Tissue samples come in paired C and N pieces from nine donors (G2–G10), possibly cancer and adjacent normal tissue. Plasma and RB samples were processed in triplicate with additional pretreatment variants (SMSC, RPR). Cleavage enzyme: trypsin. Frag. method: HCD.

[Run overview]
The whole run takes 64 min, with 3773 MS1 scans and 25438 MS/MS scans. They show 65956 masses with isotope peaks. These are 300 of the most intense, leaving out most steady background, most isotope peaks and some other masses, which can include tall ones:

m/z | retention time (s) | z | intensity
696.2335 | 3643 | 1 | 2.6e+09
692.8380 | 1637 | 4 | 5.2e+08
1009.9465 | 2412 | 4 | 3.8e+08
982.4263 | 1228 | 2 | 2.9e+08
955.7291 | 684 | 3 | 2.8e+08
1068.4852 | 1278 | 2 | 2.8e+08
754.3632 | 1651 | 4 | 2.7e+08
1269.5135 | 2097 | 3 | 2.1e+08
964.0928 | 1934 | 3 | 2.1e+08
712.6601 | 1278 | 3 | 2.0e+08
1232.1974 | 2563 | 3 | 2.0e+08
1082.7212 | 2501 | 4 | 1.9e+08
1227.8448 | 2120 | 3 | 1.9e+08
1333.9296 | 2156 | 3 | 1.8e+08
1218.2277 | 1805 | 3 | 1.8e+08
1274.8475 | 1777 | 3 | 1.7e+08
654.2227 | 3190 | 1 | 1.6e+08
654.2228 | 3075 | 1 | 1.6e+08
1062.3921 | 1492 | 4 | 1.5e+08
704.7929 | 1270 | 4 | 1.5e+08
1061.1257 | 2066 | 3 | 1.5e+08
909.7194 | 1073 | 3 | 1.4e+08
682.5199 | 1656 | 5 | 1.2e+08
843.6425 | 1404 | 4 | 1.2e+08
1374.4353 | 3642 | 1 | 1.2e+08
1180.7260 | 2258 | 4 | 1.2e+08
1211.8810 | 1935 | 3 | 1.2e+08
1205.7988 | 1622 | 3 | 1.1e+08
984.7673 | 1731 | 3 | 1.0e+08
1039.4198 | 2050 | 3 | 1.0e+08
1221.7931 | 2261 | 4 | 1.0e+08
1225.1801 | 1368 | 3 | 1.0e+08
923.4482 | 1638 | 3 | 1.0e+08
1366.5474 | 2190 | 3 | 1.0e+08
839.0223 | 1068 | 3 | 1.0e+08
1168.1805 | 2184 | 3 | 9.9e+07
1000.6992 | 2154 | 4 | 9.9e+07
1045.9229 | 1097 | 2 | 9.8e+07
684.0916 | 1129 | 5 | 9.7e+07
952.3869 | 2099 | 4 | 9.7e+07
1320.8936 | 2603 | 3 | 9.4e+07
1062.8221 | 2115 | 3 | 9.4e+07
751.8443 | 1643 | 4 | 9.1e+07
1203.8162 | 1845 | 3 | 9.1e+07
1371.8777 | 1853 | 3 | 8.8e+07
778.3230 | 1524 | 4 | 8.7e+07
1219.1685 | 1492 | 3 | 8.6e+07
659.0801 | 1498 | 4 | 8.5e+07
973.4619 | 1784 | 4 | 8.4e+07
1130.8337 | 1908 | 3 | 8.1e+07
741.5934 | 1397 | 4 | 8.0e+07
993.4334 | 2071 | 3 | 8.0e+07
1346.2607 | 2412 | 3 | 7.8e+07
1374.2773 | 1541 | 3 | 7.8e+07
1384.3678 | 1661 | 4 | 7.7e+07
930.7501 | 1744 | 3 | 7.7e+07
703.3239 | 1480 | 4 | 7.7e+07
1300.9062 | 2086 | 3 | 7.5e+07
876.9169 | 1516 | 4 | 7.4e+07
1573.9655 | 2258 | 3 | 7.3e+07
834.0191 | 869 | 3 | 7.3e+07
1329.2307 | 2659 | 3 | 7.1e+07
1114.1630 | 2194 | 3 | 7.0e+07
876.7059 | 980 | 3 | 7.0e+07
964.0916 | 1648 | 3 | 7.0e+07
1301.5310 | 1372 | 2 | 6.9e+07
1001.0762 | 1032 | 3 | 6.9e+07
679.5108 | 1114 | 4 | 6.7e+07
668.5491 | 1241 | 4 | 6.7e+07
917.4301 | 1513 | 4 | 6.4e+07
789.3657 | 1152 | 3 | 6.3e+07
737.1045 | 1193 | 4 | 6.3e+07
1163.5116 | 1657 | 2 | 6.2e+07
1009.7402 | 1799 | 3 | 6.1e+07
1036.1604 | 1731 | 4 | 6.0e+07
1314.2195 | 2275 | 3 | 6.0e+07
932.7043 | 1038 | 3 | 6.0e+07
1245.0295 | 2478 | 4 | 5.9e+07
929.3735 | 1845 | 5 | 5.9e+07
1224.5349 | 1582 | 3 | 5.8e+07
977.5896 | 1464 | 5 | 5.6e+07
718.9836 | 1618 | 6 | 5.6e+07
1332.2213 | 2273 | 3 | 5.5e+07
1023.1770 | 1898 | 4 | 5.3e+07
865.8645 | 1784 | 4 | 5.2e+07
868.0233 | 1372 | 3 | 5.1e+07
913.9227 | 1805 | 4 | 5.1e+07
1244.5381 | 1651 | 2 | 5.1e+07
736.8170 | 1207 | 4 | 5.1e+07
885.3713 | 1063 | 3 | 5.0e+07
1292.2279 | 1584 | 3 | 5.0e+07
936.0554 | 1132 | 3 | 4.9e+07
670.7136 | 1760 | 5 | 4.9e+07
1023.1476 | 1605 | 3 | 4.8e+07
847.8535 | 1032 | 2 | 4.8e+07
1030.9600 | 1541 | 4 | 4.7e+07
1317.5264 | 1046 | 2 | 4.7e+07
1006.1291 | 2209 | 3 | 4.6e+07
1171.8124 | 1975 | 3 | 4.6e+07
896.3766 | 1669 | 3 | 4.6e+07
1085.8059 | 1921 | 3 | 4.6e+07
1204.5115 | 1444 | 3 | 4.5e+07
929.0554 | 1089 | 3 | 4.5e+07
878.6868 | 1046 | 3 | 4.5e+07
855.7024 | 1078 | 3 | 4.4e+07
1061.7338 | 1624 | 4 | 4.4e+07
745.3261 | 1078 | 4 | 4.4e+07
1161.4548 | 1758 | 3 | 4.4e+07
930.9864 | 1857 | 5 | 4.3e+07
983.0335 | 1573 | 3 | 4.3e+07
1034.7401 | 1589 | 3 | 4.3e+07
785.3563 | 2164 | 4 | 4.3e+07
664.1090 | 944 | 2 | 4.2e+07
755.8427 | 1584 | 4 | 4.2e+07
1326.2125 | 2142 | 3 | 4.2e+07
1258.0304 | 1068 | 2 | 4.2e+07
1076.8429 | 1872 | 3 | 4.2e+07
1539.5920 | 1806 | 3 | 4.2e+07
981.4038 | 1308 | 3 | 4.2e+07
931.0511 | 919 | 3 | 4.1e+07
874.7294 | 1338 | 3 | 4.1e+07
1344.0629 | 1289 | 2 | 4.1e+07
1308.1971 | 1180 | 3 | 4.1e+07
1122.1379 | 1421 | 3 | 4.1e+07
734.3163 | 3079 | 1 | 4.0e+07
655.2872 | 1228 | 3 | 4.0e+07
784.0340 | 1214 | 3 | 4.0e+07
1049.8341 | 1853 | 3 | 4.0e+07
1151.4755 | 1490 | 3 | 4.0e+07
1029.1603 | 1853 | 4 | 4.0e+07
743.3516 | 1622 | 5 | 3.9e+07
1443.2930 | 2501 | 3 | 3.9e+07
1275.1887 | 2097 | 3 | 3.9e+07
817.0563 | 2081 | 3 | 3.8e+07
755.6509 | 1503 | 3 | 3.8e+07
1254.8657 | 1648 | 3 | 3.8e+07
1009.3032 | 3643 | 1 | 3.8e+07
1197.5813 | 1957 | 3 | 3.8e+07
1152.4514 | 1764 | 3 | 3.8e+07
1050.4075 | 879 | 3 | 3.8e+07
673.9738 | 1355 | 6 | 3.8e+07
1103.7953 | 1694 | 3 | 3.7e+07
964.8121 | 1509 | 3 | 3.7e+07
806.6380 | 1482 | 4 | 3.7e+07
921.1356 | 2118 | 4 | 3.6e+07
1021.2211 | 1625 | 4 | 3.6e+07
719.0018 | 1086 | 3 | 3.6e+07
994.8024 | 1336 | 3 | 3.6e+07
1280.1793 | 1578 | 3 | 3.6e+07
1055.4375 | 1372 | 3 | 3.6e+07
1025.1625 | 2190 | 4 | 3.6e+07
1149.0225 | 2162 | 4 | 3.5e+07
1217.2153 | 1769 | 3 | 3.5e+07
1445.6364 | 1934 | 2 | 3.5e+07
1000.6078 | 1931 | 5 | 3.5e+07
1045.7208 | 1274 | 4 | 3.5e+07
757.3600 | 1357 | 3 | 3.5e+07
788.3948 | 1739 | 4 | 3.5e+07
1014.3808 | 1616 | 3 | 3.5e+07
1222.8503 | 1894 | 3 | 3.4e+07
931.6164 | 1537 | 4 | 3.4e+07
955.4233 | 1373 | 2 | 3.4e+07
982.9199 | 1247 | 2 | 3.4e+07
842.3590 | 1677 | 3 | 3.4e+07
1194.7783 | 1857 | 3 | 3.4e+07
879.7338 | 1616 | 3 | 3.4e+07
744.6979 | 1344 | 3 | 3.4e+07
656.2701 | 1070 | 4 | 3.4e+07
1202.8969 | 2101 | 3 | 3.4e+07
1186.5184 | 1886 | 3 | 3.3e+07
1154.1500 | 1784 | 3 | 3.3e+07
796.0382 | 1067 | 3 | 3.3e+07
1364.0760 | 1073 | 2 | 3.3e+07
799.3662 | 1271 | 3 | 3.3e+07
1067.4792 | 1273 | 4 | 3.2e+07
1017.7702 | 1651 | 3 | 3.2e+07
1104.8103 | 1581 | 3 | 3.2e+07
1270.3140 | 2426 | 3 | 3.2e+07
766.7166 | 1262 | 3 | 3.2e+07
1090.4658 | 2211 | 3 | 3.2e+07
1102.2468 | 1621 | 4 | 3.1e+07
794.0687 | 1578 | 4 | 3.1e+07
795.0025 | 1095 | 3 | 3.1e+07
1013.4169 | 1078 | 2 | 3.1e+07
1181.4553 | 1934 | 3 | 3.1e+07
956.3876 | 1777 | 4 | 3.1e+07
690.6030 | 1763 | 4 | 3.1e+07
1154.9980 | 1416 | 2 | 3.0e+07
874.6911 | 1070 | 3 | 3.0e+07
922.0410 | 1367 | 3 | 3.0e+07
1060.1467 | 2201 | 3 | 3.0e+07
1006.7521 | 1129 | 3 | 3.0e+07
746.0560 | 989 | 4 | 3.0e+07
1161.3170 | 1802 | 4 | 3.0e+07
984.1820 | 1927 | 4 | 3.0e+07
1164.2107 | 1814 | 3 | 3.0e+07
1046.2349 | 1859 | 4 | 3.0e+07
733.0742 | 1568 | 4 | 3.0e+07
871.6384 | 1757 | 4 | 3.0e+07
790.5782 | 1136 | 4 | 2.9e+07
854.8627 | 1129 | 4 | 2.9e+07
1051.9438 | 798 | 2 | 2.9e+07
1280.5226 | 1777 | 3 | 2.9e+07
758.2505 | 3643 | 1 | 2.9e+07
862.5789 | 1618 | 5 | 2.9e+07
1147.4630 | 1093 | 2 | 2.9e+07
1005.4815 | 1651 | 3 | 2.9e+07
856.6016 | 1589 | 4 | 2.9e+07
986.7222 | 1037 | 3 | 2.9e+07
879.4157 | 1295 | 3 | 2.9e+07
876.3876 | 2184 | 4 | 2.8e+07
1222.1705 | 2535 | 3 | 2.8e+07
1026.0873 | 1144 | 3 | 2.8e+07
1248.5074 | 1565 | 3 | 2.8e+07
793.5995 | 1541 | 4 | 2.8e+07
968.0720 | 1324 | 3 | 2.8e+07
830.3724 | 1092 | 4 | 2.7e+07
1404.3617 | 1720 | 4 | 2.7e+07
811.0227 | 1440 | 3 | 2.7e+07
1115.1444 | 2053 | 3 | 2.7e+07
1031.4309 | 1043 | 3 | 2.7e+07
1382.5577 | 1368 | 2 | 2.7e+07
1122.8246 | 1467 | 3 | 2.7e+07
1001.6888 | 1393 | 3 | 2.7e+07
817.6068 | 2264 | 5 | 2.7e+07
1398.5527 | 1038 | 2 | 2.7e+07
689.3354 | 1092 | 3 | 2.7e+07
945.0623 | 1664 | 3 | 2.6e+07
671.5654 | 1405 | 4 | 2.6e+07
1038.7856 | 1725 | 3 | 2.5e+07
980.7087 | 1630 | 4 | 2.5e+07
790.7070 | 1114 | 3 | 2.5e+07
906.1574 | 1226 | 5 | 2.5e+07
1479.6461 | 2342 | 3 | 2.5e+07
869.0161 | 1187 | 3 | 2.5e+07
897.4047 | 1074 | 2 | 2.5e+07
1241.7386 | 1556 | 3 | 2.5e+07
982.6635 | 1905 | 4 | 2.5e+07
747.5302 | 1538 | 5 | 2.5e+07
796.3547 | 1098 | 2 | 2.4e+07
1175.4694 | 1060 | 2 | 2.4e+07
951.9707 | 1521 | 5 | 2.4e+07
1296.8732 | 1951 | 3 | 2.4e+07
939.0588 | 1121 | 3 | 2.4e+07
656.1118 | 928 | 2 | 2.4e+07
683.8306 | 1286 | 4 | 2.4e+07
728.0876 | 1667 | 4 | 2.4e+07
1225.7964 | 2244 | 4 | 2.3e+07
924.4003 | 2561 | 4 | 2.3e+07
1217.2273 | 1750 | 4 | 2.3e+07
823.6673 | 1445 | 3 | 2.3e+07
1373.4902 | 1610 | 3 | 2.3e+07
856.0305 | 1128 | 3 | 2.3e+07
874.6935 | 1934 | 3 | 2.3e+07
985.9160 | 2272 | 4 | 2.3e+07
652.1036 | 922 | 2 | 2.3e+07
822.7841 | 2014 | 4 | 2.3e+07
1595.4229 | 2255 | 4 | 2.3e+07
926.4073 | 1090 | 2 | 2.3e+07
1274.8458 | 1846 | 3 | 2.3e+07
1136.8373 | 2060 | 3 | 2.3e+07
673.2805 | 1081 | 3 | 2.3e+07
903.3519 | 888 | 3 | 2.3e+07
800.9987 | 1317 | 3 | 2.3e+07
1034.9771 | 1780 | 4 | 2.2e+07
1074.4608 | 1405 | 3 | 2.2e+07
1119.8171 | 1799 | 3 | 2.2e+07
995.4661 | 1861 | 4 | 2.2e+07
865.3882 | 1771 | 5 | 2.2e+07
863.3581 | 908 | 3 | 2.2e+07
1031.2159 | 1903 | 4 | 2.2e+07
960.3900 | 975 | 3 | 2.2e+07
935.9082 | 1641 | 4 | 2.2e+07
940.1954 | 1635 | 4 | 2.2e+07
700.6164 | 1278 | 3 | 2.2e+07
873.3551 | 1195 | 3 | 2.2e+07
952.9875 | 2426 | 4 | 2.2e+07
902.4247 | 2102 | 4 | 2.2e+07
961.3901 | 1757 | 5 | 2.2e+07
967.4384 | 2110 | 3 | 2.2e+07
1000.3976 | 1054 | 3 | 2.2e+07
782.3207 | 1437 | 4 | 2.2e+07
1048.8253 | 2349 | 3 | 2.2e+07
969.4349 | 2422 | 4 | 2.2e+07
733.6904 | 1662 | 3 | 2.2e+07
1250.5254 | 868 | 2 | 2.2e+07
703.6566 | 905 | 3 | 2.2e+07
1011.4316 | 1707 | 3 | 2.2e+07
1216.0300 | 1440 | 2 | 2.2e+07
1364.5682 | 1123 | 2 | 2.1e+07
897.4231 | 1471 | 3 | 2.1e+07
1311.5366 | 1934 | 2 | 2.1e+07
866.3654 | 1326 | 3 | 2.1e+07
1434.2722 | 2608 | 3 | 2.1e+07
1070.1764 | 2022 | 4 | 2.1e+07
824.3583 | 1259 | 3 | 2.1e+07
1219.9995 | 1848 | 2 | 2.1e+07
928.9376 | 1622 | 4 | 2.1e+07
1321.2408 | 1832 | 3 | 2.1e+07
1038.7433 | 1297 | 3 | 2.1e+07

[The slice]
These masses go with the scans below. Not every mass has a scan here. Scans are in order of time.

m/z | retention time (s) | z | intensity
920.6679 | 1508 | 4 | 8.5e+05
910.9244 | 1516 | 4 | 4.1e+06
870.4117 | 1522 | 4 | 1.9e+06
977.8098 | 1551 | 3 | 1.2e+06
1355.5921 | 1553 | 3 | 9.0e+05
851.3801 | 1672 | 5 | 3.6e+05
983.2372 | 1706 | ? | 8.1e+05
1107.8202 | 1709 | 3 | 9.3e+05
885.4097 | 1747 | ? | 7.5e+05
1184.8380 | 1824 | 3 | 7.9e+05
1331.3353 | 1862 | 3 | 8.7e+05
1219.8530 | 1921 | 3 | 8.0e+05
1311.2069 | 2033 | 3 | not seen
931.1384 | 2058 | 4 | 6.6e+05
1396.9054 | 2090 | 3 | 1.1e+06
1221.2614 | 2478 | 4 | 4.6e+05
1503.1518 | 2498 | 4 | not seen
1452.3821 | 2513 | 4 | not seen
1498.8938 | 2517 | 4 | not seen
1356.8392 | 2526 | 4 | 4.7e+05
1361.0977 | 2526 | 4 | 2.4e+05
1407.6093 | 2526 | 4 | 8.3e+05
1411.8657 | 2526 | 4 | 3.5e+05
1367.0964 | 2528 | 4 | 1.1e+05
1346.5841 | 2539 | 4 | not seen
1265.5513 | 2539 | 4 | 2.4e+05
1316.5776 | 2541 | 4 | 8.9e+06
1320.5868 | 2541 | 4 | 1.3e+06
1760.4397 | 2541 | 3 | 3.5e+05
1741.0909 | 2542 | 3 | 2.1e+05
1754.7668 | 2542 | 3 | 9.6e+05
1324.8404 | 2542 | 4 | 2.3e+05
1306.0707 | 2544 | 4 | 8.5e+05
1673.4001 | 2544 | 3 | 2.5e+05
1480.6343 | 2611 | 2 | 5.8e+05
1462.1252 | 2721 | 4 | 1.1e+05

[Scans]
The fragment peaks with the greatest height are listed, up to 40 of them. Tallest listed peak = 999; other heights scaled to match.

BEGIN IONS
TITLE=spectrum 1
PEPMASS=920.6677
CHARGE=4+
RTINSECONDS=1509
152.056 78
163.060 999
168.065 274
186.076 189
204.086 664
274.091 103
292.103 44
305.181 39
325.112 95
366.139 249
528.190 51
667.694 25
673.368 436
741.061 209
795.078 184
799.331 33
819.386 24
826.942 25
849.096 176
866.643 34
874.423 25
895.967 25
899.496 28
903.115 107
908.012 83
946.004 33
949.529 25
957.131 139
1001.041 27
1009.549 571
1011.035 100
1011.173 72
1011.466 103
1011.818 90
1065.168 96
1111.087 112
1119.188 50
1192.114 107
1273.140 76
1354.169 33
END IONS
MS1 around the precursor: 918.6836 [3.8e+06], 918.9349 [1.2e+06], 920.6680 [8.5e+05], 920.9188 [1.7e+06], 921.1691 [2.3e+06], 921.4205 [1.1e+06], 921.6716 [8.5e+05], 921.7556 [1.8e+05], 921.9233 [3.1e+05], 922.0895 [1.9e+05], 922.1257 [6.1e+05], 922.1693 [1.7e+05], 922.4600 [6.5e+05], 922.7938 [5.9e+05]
Assigned peaks: no ion series assigned
Candidate: unidentified

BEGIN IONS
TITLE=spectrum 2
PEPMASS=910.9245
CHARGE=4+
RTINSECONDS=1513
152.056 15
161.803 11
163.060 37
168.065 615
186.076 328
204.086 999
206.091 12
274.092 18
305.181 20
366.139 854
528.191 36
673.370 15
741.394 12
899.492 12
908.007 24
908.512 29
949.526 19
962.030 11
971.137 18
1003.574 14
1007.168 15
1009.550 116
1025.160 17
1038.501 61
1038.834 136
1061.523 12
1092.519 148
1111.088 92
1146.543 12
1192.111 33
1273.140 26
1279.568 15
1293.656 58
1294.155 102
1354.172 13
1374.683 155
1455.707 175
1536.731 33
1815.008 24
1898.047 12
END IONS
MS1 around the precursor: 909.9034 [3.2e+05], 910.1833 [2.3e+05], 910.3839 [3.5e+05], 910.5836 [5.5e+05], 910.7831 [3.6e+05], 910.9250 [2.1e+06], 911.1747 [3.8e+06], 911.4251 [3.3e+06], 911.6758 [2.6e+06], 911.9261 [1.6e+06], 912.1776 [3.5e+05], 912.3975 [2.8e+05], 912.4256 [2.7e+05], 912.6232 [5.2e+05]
Assigned peaks: no ion series assigned
Candidate: unassigned

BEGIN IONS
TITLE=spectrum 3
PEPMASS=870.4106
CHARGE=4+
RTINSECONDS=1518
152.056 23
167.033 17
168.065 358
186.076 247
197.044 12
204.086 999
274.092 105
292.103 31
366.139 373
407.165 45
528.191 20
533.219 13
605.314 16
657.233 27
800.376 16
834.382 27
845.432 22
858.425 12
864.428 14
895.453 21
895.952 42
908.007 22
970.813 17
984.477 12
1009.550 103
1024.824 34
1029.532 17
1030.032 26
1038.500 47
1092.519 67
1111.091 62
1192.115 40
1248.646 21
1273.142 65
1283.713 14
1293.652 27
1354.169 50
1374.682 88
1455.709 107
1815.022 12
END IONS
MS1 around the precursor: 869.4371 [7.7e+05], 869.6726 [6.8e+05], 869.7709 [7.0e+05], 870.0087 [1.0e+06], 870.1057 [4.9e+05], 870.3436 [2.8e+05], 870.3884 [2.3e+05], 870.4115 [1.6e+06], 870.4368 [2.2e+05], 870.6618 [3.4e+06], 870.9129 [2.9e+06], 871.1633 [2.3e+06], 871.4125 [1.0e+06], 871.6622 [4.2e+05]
Assigned peaks: no ion series assigned
Candidate: no peptide assigned

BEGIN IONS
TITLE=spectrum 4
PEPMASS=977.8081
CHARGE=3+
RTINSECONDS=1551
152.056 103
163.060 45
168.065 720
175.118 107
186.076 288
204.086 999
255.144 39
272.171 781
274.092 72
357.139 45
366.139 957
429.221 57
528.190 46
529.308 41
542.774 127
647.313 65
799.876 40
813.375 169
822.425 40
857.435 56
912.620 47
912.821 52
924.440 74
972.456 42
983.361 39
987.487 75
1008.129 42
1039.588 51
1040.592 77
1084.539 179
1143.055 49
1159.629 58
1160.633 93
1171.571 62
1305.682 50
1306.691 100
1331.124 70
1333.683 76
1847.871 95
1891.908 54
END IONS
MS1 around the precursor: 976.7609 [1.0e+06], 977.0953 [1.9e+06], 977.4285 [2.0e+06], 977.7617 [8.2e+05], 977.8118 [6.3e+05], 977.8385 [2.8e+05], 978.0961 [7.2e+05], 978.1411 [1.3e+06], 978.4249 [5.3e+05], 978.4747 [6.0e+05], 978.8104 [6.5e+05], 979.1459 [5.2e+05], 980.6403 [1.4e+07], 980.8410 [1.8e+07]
Assigned peaks:
- y2, 272.171
- y10, 1084.539
- y10^2+, 542.774
- y1, 175.118
- b21, 1847.871
- b15, 1333.683
- y9, 987.487
- b21^2+, 924.440
- y28^2+, 1331.124
- y5, 647.313
- y11, 1171.571
- a15, 1305.682
- b26^2+, 1143.055
- int. PSGD, 357.139
- y16^2+, 799.876
- y2-NH3, 255.144
Candidate: AAKPGPAEAPSPTASPSGDASPPATAPYDPR
ID confidence: 90%

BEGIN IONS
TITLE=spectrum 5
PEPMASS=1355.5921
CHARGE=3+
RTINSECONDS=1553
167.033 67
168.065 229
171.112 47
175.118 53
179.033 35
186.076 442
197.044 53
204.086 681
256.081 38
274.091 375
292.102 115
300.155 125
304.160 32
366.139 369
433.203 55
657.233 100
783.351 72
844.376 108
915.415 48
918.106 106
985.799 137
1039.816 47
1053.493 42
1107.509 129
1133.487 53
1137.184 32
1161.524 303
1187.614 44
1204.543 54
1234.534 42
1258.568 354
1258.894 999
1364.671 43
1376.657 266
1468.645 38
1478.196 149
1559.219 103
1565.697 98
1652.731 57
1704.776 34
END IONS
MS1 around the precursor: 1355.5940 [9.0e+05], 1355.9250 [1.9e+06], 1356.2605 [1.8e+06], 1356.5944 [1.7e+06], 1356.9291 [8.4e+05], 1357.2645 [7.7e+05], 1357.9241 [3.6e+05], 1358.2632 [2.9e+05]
Assigned peaks:
- ox HexNAc, 204.086
- ox HexNAc-H2O, 186.076
- ox NeuAc-H2O, 274.091
- ox HexHexNAc, 366.139
- y21-H2O^2+, 1161.524
- Y0^2+, 1376.657
- ox HexNAc-2H2O, 168.065
- Y1^2+, 1478.196
- Y1^3+, 985.799
- b3, 300.155
- ox NeuAc, 292.102
- y7, 844.376
- Y0^3+, 918.106
- ox HexHexNAcNeuAc, 657.233
- y14, 1565.697
- y14^2+, 783.351
- y15, 1652.731
- y3, 433.203
- y10, 1133.487
- y1, 175.118
- y8, 915.415
- b2, 171.112
- b11, 1187.614
- y11, 1234.534
- y13, 1468.645
- y2, 304.160
Candidate: IGEIKEETTVSPPHTSMAPAQDEER plus O-linked sugar of composition HexNAc2Hex2NeuAc2 (+1312.455 Da), site not determined
ID confidence: 90%

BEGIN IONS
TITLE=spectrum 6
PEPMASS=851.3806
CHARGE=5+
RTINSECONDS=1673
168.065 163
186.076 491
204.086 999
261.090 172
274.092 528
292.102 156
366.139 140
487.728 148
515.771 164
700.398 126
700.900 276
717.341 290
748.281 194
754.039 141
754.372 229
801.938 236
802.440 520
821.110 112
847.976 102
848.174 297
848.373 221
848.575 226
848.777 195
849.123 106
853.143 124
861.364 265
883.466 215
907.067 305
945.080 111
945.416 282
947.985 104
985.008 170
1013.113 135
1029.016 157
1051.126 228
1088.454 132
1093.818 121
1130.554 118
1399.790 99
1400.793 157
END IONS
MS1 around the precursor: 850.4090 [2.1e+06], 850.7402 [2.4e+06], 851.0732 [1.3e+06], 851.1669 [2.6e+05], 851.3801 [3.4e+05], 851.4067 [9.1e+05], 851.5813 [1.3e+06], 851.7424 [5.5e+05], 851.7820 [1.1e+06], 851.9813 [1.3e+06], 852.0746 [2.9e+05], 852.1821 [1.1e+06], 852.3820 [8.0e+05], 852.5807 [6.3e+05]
Assigned peaks:
- y22^3+, 907.067
- precursor-NH3^5+ iso1, 848.174
- y6, 717.341
- y23^3+ iso1, 945.416
- b7, 861.364
- y26^3+, 1051.126
- precursor-NH3^5+ iso3, 848.575
- precursor-NH3^5+ iso2, 848.373
- b6, 748.281
- b2, 261.090
- y25^3+, 1013.113
- y27^3+, 1093.818
- y23^3+, 945.080
- precursor-NH3^5+, 847.976
Candidate: MEEQTEILQNGFNPEEDKC[Carbamidomethyl]NNC[Carbamidomethyl]DQELNKKPQDETK
ID confidence: 90%

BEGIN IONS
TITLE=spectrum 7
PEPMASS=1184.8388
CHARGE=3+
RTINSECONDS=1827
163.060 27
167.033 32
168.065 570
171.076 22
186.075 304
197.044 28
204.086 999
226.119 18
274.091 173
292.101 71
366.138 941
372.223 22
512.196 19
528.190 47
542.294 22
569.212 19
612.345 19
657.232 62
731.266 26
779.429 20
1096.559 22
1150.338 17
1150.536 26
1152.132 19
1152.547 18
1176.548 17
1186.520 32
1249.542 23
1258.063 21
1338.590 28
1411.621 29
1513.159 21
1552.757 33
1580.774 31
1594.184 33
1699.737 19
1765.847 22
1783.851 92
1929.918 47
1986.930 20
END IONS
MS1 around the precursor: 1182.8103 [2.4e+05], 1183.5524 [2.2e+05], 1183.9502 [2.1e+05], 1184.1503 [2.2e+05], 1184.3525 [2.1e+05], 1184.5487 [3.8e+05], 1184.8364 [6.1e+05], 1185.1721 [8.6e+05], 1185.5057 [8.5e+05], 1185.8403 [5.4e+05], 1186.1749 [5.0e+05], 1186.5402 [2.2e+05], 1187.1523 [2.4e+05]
Assigned peaks: no ion series assigned
Candidate: not identified

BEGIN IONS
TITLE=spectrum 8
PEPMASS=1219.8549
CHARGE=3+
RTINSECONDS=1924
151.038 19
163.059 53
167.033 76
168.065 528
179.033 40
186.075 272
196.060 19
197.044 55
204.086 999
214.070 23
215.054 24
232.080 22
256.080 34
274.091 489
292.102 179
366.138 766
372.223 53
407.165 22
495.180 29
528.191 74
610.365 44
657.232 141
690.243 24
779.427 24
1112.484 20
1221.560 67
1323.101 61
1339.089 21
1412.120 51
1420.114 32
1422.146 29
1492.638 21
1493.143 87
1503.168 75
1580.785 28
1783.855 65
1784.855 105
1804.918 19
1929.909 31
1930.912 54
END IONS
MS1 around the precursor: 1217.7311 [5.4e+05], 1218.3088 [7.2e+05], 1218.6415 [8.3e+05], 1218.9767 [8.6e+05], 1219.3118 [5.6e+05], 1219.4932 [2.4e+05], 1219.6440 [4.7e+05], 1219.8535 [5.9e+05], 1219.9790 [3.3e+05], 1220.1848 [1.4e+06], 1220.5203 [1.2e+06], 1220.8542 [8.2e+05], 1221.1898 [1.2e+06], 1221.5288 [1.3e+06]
Assigned peaks: no ion series assigned
Candidate: no reliable match

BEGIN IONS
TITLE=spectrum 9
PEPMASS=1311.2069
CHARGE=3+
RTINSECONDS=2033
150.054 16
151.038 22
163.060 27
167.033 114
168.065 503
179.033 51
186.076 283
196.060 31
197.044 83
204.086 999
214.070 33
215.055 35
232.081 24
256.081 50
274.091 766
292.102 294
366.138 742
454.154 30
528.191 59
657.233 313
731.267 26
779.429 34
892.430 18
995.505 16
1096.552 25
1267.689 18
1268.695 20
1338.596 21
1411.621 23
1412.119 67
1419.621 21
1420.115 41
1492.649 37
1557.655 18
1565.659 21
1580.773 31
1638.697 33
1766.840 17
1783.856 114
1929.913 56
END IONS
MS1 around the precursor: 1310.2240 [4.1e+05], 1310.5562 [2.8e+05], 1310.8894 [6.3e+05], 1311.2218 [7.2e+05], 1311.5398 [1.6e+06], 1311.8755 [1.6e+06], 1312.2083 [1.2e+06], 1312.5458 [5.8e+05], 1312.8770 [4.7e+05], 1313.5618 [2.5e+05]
Assigned peaks:
- ox HexNAc, 204.086
- ox NeuAc-H2O, 274.091
- ox HexHexNAc, 366.138
- ox HexNAc-2H2O, 168.065
- ox HexHexNAcNeuAc, 657.233
- ox NeuAc, 292.102
- ox HexNAc-H2O, 186.076
- Y1, 1783.856
- ox Hex2HexNAc, 528.191
- Y1+Fuc, 1929.913
- y7, 779.429
- Y0, 1580.773
- y10, 1096.552
- Y1^2+, 892.430
- y9, 995.505
Candidate: EAGN[Glycan:HexNAc4Hex5Fuc1NeuAc2]ITTDGYEILGK
ID confidence: 90%

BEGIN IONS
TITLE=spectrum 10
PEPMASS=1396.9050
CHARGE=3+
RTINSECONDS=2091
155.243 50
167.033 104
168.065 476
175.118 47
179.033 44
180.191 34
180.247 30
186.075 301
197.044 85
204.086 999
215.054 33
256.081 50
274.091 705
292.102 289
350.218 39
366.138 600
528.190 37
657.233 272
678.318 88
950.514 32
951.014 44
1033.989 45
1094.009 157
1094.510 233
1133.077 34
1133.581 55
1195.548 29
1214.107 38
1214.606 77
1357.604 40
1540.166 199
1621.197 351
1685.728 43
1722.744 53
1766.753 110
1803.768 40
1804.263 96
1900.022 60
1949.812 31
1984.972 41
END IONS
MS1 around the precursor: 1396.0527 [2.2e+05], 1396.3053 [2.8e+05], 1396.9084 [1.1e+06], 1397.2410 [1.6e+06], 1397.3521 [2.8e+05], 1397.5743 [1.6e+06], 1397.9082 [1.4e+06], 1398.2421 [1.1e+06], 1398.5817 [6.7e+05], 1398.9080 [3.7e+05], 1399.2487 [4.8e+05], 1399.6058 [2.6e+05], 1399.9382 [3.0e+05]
Assigned peaks: no ion series assigned
Candidate: not identified

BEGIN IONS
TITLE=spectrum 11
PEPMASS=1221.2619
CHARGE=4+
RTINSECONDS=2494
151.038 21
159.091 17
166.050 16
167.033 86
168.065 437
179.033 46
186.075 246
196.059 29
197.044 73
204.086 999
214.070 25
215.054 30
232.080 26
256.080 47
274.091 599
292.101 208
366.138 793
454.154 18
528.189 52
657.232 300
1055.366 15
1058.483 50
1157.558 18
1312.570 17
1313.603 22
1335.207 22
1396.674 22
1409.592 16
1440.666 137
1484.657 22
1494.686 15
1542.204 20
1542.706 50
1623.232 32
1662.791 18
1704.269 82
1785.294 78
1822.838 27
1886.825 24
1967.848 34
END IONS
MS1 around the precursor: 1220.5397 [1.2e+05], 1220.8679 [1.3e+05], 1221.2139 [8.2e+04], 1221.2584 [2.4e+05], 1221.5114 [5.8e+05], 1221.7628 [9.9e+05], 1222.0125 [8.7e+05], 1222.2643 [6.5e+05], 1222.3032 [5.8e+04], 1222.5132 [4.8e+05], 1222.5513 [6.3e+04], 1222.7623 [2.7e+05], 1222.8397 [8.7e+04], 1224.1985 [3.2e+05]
Assigned peaks: no ion series assigned
Candidate: no confident match

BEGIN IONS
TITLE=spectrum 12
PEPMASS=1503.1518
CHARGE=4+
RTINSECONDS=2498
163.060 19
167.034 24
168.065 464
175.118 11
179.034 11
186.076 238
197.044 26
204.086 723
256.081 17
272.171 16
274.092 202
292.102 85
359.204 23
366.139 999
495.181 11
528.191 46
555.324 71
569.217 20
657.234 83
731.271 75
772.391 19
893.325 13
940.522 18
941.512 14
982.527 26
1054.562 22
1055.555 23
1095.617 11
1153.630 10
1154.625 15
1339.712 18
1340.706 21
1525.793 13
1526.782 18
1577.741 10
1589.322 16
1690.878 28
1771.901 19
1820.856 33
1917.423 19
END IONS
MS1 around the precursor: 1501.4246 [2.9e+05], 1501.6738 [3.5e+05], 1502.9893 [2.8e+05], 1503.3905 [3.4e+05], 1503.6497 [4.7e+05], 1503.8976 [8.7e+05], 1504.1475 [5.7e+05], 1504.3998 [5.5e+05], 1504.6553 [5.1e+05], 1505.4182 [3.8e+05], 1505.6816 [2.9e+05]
Assigned peaks: no ion series assigned
Candidate: none found

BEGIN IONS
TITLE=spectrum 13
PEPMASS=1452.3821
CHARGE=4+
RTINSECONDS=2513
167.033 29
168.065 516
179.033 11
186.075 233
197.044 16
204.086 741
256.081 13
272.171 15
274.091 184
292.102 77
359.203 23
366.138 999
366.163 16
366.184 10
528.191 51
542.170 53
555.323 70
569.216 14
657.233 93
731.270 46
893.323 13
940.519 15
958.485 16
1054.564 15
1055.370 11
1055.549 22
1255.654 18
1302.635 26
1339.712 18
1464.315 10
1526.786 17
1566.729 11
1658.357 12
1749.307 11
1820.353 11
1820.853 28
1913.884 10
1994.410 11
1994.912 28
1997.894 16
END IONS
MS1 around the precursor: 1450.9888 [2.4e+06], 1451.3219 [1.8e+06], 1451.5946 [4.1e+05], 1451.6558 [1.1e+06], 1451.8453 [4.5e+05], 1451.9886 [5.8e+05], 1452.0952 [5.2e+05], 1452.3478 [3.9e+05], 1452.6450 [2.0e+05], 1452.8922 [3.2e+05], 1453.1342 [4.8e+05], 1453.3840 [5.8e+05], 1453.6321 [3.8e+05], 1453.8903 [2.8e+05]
Assigned peaks:
- ox HexHexNAc, 366.138
- ox HexNAc, 204.086
- ox HexNAc-2H2O, 168.065
- ox HexNAc-H2O, 186.075
- ox NeuAc-H2O, 274.091
- ox HexHexNAcNeuAc, 657.233
- ox NeuAc, 292.102
- y5, 555.323
- ox Hex2HexNAc, 528.191
- Y1^2+ iso1, 1820.853
- Y2+Fuc^2+, 1994.912
- y3, 359.203
- y12, 1339.712
- int. TTY, 366.163
- y9, 940.519
- y2, 272.171
- y10, 1054.564
- Y1^2+, 1820.353
Candidate: DAVAFTC[Carbamidomethyl]EPEAQNTTYLWWVNGQSLPVSPR plus an N-glycan near 2368 Da; its composition is open, taking the precursor as the M+2 isotope peak
ID confidence: 90%

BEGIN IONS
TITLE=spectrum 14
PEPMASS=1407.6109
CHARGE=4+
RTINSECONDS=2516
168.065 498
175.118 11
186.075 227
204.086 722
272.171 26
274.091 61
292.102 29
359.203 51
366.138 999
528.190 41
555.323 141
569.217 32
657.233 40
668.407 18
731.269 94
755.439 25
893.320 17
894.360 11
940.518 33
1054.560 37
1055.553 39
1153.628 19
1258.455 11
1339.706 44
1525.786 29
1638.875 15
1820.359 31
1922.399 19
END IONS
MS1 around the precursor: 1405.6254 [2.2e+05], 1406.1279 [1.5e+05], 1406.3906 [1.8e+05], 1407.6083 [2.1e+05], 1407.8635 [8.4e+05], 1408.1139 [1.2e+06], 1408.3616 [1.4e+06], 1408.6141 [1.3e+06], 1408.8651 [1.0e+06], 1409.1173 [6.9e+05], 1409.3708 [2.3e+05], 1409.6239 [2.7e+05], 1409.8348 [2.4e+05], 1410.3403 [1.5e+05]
Assigned peaks: no ion series assigned
Candidate: no confident match

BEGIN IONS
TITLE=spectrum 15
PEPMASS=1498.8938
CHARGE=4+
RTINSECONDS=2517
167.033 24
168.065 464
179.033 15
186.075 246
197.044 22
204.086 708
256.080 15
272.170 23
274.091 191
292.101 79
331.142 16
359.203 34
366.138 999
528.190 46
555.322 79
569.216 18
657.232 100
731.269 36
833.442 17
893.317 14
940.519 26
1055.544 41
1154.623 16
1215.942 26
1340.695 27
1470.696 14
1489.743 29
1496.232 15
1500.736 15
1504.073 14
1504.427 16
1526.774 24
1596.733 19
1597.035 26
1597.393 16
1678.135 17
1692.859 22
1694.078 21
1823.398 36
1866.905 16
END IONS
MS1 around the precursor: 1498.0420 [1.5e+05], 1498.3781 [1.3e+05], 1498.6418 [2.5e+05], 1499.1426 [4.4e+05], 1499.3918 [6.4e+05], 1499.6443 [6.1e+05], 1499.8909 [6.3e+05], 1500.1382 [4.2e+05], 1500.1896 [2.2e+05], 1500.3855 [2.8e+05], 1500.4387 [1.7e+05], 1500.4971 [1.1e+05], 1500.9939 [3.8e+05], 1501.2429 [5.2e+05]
Assigned peaks: no ion series assigned
Candidate: unassigned

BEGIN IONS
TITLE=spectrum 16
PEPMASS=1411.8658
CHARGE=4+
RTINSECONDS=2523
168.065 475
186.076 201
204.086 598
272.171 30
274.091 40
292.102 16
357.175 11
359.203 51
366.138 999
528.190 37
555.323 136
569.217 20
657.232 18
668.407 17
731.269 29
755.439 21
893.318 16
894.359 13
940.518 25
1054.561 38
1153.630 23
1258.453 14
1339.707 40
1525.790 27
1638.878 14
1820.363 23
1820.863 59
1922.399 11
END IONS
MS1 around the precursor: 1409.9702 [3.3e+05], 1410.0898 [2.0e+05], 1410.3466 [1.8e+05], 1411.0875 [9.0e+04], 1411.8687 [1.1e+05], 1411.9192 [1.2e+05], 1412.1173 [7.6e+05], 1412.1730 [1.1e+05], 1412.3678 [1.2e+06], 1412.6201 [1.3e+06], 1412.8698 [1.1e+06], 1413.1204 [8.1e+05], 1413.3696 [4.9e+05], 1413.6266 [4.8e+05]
Assigned peaks: no ion series assigned
Candidate: not identified

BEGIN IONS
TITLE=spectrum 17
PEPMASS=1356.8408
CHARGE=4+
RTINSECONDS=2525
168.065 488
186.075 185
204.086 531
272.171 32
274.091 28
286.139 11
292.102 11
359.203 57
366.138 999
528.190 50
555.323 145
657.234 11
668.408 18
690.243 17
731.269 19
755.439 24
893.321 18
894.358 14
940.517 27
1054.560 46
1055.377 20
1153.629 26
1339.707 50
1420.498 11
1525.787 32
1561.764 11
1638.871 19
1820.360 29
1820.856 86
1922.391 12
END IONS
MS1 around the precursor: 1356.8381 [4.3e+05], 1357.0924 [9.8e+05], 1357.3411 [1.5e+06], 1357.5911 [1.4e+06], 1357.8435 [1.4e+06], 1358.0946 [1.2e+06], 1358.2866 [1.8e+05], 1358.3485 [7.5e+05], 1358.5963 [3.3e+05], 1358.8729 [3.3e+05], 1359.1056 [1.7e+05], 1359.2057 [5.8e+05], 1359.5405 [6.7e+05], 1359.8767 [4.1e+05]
Assigned peaks: no ion series assigned
Candidate: no peptide assigned

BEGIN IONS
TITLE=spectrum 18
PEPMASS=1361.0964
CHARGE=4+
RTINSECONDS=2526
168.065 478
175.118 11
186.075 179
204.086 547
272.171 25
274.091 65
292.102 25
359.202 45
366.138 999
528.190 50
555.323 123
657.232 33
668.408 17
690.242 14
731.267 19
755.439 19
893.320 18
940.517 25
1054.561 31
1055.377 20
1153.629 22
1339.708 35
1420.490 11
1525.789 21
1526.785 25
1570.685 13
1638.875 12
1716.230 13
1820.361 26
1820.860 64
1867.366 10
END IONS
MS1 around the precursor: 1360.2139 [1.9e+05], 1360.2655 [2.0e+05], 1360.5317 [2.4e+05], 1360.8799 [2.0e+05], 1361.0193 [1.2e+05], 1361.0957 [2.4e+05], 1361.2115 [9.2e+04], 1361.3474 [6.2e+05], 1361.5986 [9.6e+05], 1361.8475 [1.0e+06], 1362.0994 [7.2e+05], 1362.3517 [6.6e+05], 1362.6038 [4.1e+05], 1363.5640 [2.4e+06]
Assigned peaks: no ion series assigned
Candidate: unknown

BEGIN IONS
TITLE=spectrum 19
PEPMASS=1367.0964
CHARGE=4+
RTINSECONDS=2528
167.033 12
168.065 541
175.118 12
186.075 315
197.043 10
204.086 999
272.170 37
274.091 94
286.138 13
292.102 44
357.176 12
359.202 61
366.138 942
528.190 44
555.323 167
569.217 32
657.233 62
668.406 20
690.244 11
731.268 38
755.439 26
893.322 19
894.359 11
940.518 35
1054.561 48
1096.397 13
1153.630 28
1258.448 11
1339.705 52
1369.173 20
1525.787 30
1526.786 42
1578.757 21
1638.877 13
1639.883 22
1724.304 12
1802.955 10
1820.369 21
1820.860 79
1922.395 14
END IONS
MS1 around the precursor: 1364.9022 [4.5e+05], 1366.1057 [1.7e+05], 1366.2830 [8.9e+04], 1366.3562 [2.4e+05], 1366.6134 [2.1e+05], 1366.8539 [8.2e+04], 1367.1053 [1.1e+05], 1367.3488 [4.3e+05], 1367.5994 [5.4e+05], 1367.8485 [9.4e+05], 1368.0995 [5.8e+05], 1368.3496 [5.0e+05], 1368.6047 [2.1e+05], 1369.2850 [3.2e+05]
Assigned peaks: no ion series assigned
Candidate: no peptide assigned

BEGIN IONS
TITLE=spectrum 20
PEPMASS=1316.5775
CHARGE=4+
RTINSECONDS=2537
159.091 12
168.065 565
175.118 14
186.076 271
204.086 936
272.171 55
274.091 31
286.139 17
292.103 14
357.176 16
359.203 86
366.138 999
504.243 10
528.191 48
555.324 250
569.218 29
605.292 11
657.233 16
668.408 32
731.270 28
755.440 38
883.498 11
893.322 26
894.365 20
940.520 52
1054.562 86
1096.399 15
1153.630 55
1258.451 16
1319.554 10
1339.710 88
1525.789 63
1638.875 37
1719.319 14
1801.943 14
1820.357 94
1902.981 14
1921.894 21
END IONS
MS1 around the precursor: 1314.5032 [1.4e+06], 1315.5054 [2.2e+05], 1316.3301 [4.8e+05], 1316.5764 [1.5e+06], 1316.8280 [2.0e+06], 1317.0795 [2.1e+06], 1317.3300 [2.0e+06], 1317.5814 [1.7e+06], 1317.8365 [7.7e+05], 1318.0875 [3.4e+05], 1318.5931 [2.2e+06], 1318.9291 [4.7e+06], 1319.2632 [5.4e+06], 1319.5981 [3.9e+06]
Assigned peaks:
- ox HexHexNAc, 366.138
- ox HexNAc, 204.086
- ox HexNAc-2H2O, 168.065
- ox HexNAc-H2O, 186.076
- y5, 555.324
- Y1^2+, 1820.357
- y12, 1339.710
- y3, 359.203
- y10, 1054.562
- y13, 1525.789
- y2, 272.171
- y11, 1153.630
- y9, 940.520
- ox Hex2HexNAc, 528.191
- y7, 755.440
- y14, 1638.875
- y6, 668.408
- Y2^2+, 1921.894
- b8, 894.365
- b3, 286.139
- b4, 357.176
- y1, 175.118
- y16, 1902.981
- y15, 1801.943
- Imm-W, 159.091
- y8, 883.498
- b6, 605.292
- b5, 504.243
- b12, 1319.554
Candidate: DAVAFTC[Carbamidomethyl]EPEAQNTTYLWWVNGQSLPVSPR, glycosylated (about 1826 Da of glycan, composition uncertain), taking the precursor as the M+1 isotope peak
ID confidence: 90%

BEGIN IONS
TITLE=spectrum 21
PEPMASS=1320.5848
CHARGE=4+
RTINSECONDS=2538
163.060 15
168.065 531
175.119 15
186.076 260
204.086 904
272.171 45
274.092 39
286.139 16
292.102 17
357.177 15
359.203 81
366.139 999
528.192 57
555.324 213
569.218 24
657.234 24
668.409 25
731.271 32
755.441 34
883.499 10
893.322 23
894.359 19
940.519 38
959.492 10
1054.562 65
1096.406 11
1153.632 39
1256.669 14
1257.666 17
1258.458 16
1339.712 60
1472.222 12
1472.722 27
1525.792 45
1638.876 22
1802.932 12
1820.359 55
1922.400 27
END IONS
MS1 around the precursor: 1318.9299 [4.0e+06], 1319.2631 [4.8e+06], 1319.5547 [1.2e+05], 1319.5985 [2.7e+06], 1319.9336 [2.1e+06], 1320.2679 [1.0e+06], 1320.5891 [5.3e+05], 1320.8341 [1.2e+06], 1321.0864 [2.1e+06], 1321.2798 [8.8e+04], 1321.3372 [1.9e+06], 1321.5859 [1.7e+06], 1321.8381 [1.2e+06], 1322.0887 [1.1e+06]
Assigned peaks: no ion series assigned
Candidate: unknown

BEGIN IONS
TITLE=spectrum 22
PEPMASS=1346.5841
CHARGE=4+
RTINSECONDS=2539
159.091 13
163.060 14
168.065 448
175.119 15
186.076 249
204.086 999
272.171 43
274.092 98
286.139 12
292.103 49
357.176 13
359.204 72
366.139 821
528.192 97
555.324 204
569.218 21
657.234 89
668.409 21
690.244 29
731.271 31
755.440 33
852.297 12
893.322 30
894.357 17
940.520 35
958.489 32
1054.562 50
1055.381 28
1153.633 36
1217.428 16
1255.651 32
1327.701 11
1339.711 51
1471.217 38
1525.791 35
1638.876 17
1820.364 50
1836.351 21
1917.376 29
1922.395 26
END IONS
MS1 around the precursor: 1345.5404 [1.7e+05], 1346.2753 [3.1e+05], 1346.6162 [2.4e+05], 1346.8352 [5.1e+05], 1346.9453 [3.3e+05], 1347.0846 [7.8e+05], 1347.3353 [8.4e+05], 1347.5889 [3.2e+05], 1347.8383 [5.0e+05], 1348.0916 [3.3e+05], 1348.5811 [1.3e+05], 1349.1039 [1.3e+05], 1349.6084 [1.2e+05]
Assigned peaks: no ion series assigned
Candidate: no confident match

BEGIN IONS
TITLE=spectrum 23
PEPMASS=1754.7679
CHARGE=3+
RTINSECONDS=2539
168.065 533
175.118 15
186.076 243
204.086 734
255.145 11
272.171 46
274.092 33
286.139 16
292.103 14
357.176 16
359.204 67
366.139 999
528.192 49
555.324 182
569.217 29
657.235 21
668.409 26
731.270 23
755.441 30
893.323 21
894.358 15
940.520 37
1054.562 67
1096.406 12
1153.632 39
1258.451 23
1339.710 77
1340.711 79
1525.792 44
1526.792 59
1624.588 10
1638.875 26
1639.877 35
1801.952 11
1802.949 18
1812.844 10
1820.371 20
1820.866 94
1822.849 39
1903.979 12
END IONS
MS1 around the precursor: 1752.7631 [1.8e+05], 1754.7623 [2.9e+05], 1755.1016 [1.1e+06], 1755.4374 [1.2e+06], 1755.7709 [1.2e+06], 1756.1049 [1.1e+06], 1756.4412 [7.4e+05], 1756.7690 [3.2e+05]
Assigned peaks: no ion series assigned
Candidate: none found

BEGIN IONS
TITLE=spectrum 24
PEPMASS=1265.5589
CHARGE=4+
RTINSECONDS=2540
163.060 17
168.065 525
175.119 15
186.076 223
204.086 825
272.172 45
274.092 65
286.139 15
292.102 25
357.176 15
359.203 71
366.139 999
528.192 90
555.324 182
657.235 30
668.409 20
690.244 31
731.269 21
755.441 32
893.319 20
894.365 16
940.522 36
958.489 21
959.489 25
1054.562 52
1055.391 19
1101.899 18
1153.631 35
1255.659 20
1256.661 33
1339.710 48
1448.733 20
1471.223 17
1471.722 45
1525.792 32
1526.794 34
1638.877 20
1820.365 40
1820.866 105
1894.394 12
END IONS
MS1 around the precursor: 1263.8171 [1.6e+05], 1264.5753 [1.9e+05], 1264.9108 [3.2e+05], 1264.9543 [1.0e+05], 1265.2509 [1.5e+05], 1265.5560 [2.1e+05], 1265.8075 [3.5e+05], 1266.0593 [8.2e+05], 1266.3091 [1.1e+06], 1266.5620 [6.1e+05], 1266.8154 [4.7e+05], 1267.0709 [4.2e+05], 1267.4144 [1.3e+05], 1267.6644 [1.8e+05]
Assigned peaks: no ion series assigned
Candidate: not identified

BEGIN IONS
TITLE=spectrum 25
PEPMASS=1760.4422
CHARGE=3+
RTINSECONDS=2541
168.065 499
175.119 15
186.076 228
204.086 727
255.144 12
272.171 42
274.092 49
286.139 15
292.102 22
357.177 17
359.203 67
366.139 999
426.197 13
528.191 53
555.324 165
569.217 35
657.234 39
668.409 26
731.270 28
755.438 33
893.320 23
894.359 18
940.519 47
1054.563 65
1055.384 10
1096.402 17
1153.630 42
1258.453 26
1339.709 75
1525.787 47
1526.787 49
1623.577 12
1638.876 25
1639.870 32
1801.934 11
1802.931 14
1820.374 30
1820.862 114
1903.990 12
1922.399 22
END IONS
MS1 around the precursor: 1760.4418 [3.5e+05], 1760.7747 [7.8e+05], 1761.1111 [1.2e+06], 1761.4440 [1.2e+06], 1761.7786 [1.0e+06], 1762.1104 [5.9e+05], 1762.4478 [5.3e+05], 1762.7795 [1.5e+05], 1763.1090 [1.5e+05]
Assigned peaks: no ion series assigned
Candidate: no reliable match

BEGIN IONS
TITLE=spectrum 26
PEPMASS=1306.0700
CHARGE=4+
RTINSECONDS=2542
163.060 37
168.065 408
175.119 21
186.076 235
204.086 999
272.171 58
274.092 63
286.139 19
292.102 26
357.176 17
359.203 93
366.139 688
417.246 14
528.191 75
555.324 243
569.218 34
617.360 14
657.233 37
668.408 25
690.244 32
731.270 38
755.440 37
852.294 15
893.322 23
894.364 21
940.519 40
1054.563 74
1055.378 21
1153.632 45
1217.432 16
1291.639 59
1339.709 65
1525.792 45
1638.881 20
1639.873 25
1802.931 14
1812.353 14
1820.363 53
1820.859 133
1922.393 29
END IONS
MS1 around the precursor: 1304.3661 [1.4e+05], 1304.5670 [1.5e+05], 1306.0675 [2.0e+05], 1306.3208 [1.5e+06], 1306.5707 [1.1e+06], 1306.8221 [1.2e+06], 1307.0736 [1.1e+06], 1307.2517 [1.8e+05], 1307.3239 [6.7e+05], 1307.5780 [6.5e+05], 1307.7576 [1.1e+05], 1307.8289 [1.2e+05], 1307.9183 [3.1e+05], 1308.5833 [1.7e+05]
Assigned peaks: no ion series assigned
Candidate: unidentified

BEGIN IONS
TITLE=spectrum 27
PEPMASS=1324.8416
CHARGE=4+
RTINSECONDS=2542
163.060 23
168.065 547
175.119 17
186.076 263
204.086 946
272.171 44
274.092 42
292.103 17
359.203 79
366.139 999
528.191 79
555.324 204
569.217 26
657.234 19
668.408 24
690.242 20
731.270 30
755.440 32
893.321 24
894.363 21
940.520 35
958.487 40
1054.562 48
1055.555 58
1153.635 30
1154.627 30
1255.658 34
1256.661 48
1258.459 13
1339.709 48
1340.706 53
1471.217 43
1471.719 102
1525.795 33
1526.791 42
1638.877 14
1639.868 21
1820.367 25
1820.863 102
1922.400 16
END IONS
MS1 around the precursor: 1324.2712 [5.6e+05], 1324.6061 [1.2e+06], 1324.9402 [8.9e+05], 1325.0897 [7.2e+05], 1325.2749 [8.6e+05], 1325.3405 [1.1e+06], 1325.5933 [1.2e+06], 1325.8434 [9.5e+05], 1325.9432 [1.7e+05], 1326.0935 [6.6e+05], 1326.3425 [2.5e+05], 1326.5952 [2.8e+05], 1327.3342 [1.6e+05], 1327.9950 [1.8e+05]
Assigned peaks: no ion series assigned
Candidate: not identified

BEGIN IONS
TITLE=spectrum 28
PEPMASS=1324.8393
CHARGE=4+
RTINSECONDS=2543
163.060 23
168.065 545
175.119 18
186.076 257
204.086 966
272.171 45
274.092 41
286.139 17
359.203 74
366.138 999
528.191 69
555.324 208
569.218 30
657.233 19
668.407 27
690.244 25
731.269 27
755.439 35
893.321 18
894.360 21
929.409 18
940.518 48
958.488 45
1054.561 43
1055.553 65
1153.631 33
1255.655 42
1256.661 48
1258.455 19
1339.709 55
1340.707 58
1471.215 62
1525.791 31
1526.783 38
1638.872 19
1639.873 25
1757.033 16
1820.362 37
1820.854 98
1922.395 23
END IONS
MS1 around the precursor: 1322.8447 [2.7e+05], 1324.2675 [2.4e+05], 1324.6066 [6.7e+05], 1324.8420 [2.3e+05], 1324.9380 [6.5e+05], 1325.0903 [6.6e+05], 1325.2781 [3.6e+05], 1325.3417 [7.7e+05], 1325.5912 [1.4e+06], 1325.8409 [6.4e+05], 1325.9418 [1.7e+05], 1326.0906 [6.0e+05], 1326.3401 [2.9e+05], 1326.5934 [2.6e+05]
Assigned peaks: no ion series assigned
Candidate: unassigned

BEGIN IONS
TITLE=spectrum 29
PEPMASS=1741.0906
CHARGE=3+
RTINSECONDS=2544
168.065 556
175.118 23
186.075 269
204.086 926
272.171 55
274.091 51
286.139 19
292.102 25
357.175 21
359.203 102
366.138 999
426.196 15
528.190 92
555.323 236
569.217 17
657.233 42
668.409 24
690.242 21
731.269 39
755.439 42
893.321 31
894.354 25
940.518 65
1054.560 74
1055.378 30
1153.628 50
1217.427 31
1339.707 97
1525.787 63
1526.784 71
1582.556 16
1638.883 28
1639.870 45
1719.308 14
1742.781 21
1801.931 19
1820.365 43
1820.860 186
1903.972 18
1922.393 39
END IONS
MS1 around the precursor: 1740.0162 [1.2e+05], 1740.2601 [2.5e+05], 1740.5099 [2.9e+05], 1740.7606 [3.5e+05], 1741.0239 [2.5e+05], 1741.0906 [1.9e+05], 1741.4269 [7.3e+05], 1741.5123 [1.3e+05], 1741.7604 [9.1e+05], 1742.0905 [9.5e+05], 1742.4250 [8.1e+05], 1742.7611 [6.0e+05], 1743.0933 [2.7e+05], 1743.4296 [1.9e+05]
Assigned peaks: no ion series assigned
Candidate: unassigned

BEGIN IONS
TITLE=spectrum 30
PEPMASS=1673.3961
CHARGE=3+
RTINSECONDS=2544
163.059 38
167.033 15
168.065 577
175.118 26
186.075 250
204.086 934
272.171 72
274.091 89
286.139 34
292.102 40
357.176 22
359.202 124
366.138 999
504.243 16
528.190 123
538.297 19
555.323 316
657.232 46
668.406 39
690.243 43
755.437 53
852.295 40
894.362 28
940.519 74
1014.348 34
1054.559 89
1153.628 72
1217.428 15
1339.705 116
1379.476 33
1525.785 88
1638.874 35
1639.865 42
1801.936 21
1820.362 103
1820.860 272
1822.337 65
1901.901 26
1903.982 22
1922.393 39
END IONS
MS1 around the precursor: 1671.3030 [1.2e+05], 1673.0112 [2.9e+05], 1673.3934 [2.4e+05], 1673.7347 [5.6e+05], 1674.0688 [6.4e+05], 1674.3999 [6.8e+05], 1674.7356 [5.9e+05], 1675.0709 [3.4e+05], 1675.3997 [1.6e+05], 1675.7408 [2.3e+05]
Assigned peaks: no ion series assigned
Candidate: unknown

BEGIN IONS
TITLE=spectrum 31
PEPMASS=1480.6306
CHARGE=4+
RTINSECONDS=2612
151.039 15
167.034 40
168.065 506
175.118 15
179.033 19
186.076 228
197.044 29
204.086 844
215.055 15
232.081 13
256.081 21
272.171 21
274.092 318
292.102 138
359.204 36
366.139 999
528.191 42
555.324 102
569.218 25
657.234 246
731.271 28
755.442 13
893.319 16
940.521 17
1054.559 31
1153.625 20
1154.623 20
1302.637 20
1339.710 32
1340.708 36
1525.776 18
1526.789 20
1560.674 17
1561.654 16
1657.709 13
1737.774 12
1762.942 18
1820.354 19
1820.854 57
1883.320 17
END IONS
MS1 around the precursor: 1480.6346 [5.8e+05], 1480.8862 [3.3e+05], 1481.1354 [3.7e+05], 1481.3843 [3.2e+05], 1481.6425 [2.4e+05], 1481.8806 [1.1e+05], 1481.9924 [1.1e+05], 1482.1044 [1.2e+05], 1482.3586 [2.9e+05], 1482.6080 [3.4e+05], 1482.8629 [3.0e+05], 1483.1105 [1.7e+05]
Assigned peaks: no ion series assigned
Candidate: not identified

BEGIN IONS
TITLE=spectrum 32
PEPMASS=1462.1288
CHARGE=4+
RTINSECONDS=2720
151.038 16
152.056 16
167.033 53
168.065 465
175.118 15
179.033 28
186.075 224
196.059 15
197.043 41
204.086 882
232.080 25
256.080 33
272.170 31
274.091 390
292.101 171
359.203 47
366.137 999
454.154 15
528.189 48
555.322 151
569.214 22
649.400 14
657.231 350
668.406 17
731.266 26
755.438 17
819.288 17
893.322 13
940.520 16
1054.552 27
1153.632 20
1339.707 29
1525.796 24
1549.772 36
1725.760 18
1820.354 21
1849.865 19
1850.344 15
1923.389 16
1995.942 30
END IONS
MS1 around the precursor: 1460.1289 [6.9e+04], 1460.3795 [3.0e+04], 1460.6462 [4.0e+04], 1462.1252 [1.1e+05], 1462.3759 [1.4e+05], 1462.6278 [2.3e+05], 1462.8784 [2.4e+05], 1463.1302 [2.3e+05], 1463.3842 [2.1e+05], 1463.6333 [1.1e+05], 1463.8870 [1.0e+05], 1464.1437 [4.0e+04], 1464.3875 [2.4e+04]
Assigned peaks: no ion series assigned
Candidate: unassigned

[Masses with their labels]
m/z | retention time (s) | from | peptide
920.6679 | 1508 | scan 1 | unassigned
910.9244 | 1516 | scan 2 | unassigned
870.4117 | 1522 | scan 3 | unassigned
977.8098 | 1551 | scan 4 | AAKPGPAEAPSPTASPSGDASPPATAPYDPR
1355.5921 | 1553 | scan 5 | IGEIKEETTVSPPHTSMAPAQDEER plus O-linked sugar of composition HexNAc2Hex2NeuAc2 (+1312.455 Da), site not determined
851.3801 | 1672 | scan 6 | MEEQTEILQNGFNPEEDKC[Carbamidomethyl]NNC[Carbamidomethyl]DQELNKKPQDETK
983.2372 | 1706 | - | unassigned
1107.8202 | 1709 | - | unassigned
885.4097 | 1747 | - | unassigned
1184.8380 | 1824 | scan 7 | unassigned
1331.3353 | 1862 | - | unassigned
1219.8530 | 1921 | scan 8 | unassigned
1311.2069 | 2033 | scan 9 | EAGN[Glycan:HexNAc4Hex5Fuc1NeuAc2]ITTDGYEILGK
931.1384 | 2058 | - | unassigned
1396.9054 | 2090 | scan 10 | unassigned
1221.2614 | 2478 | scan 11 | unassigned
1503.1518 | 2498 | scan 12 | unassigned
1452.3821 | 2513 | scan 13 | DAVAFTC[Carbamidomethyl]EPEAQNTTYLWWVNGQSLPVSPR plus an N-glycan near 2368 Da; its composition is open, taking the precursor as the M+2 isotope peak
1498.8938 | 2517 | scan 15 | unassigned
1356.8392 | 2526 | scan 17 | unassigned
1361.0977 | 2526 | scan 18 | unassigned
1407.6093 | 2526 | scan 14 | unassigned
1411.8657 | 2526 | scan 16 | unassigned
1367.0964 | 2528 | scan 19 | unassigned
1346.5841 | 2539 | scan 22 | unassigned
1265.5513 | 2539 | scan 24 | unassigned
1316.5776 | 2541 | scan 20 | DAVAFTC[Carbamidomethyl]EPEAQNTTYLWWVNGQSLPVSPR plus an N-glycan near 1826 Da; its composition is open, taking the precursor as the M+1 isotope peak
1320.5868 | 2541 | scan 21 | unassigned
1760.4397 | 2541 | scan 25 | unassigned
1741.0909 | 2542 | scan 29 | unassigned
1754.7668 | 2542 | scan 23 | unassigned
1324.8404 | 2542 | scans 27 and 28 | unassigned
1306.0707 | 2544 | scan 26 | unassigned
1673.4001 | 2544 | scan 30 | unassigned
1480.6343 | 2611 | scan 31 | unassigned
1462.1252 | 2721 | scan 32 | unassigned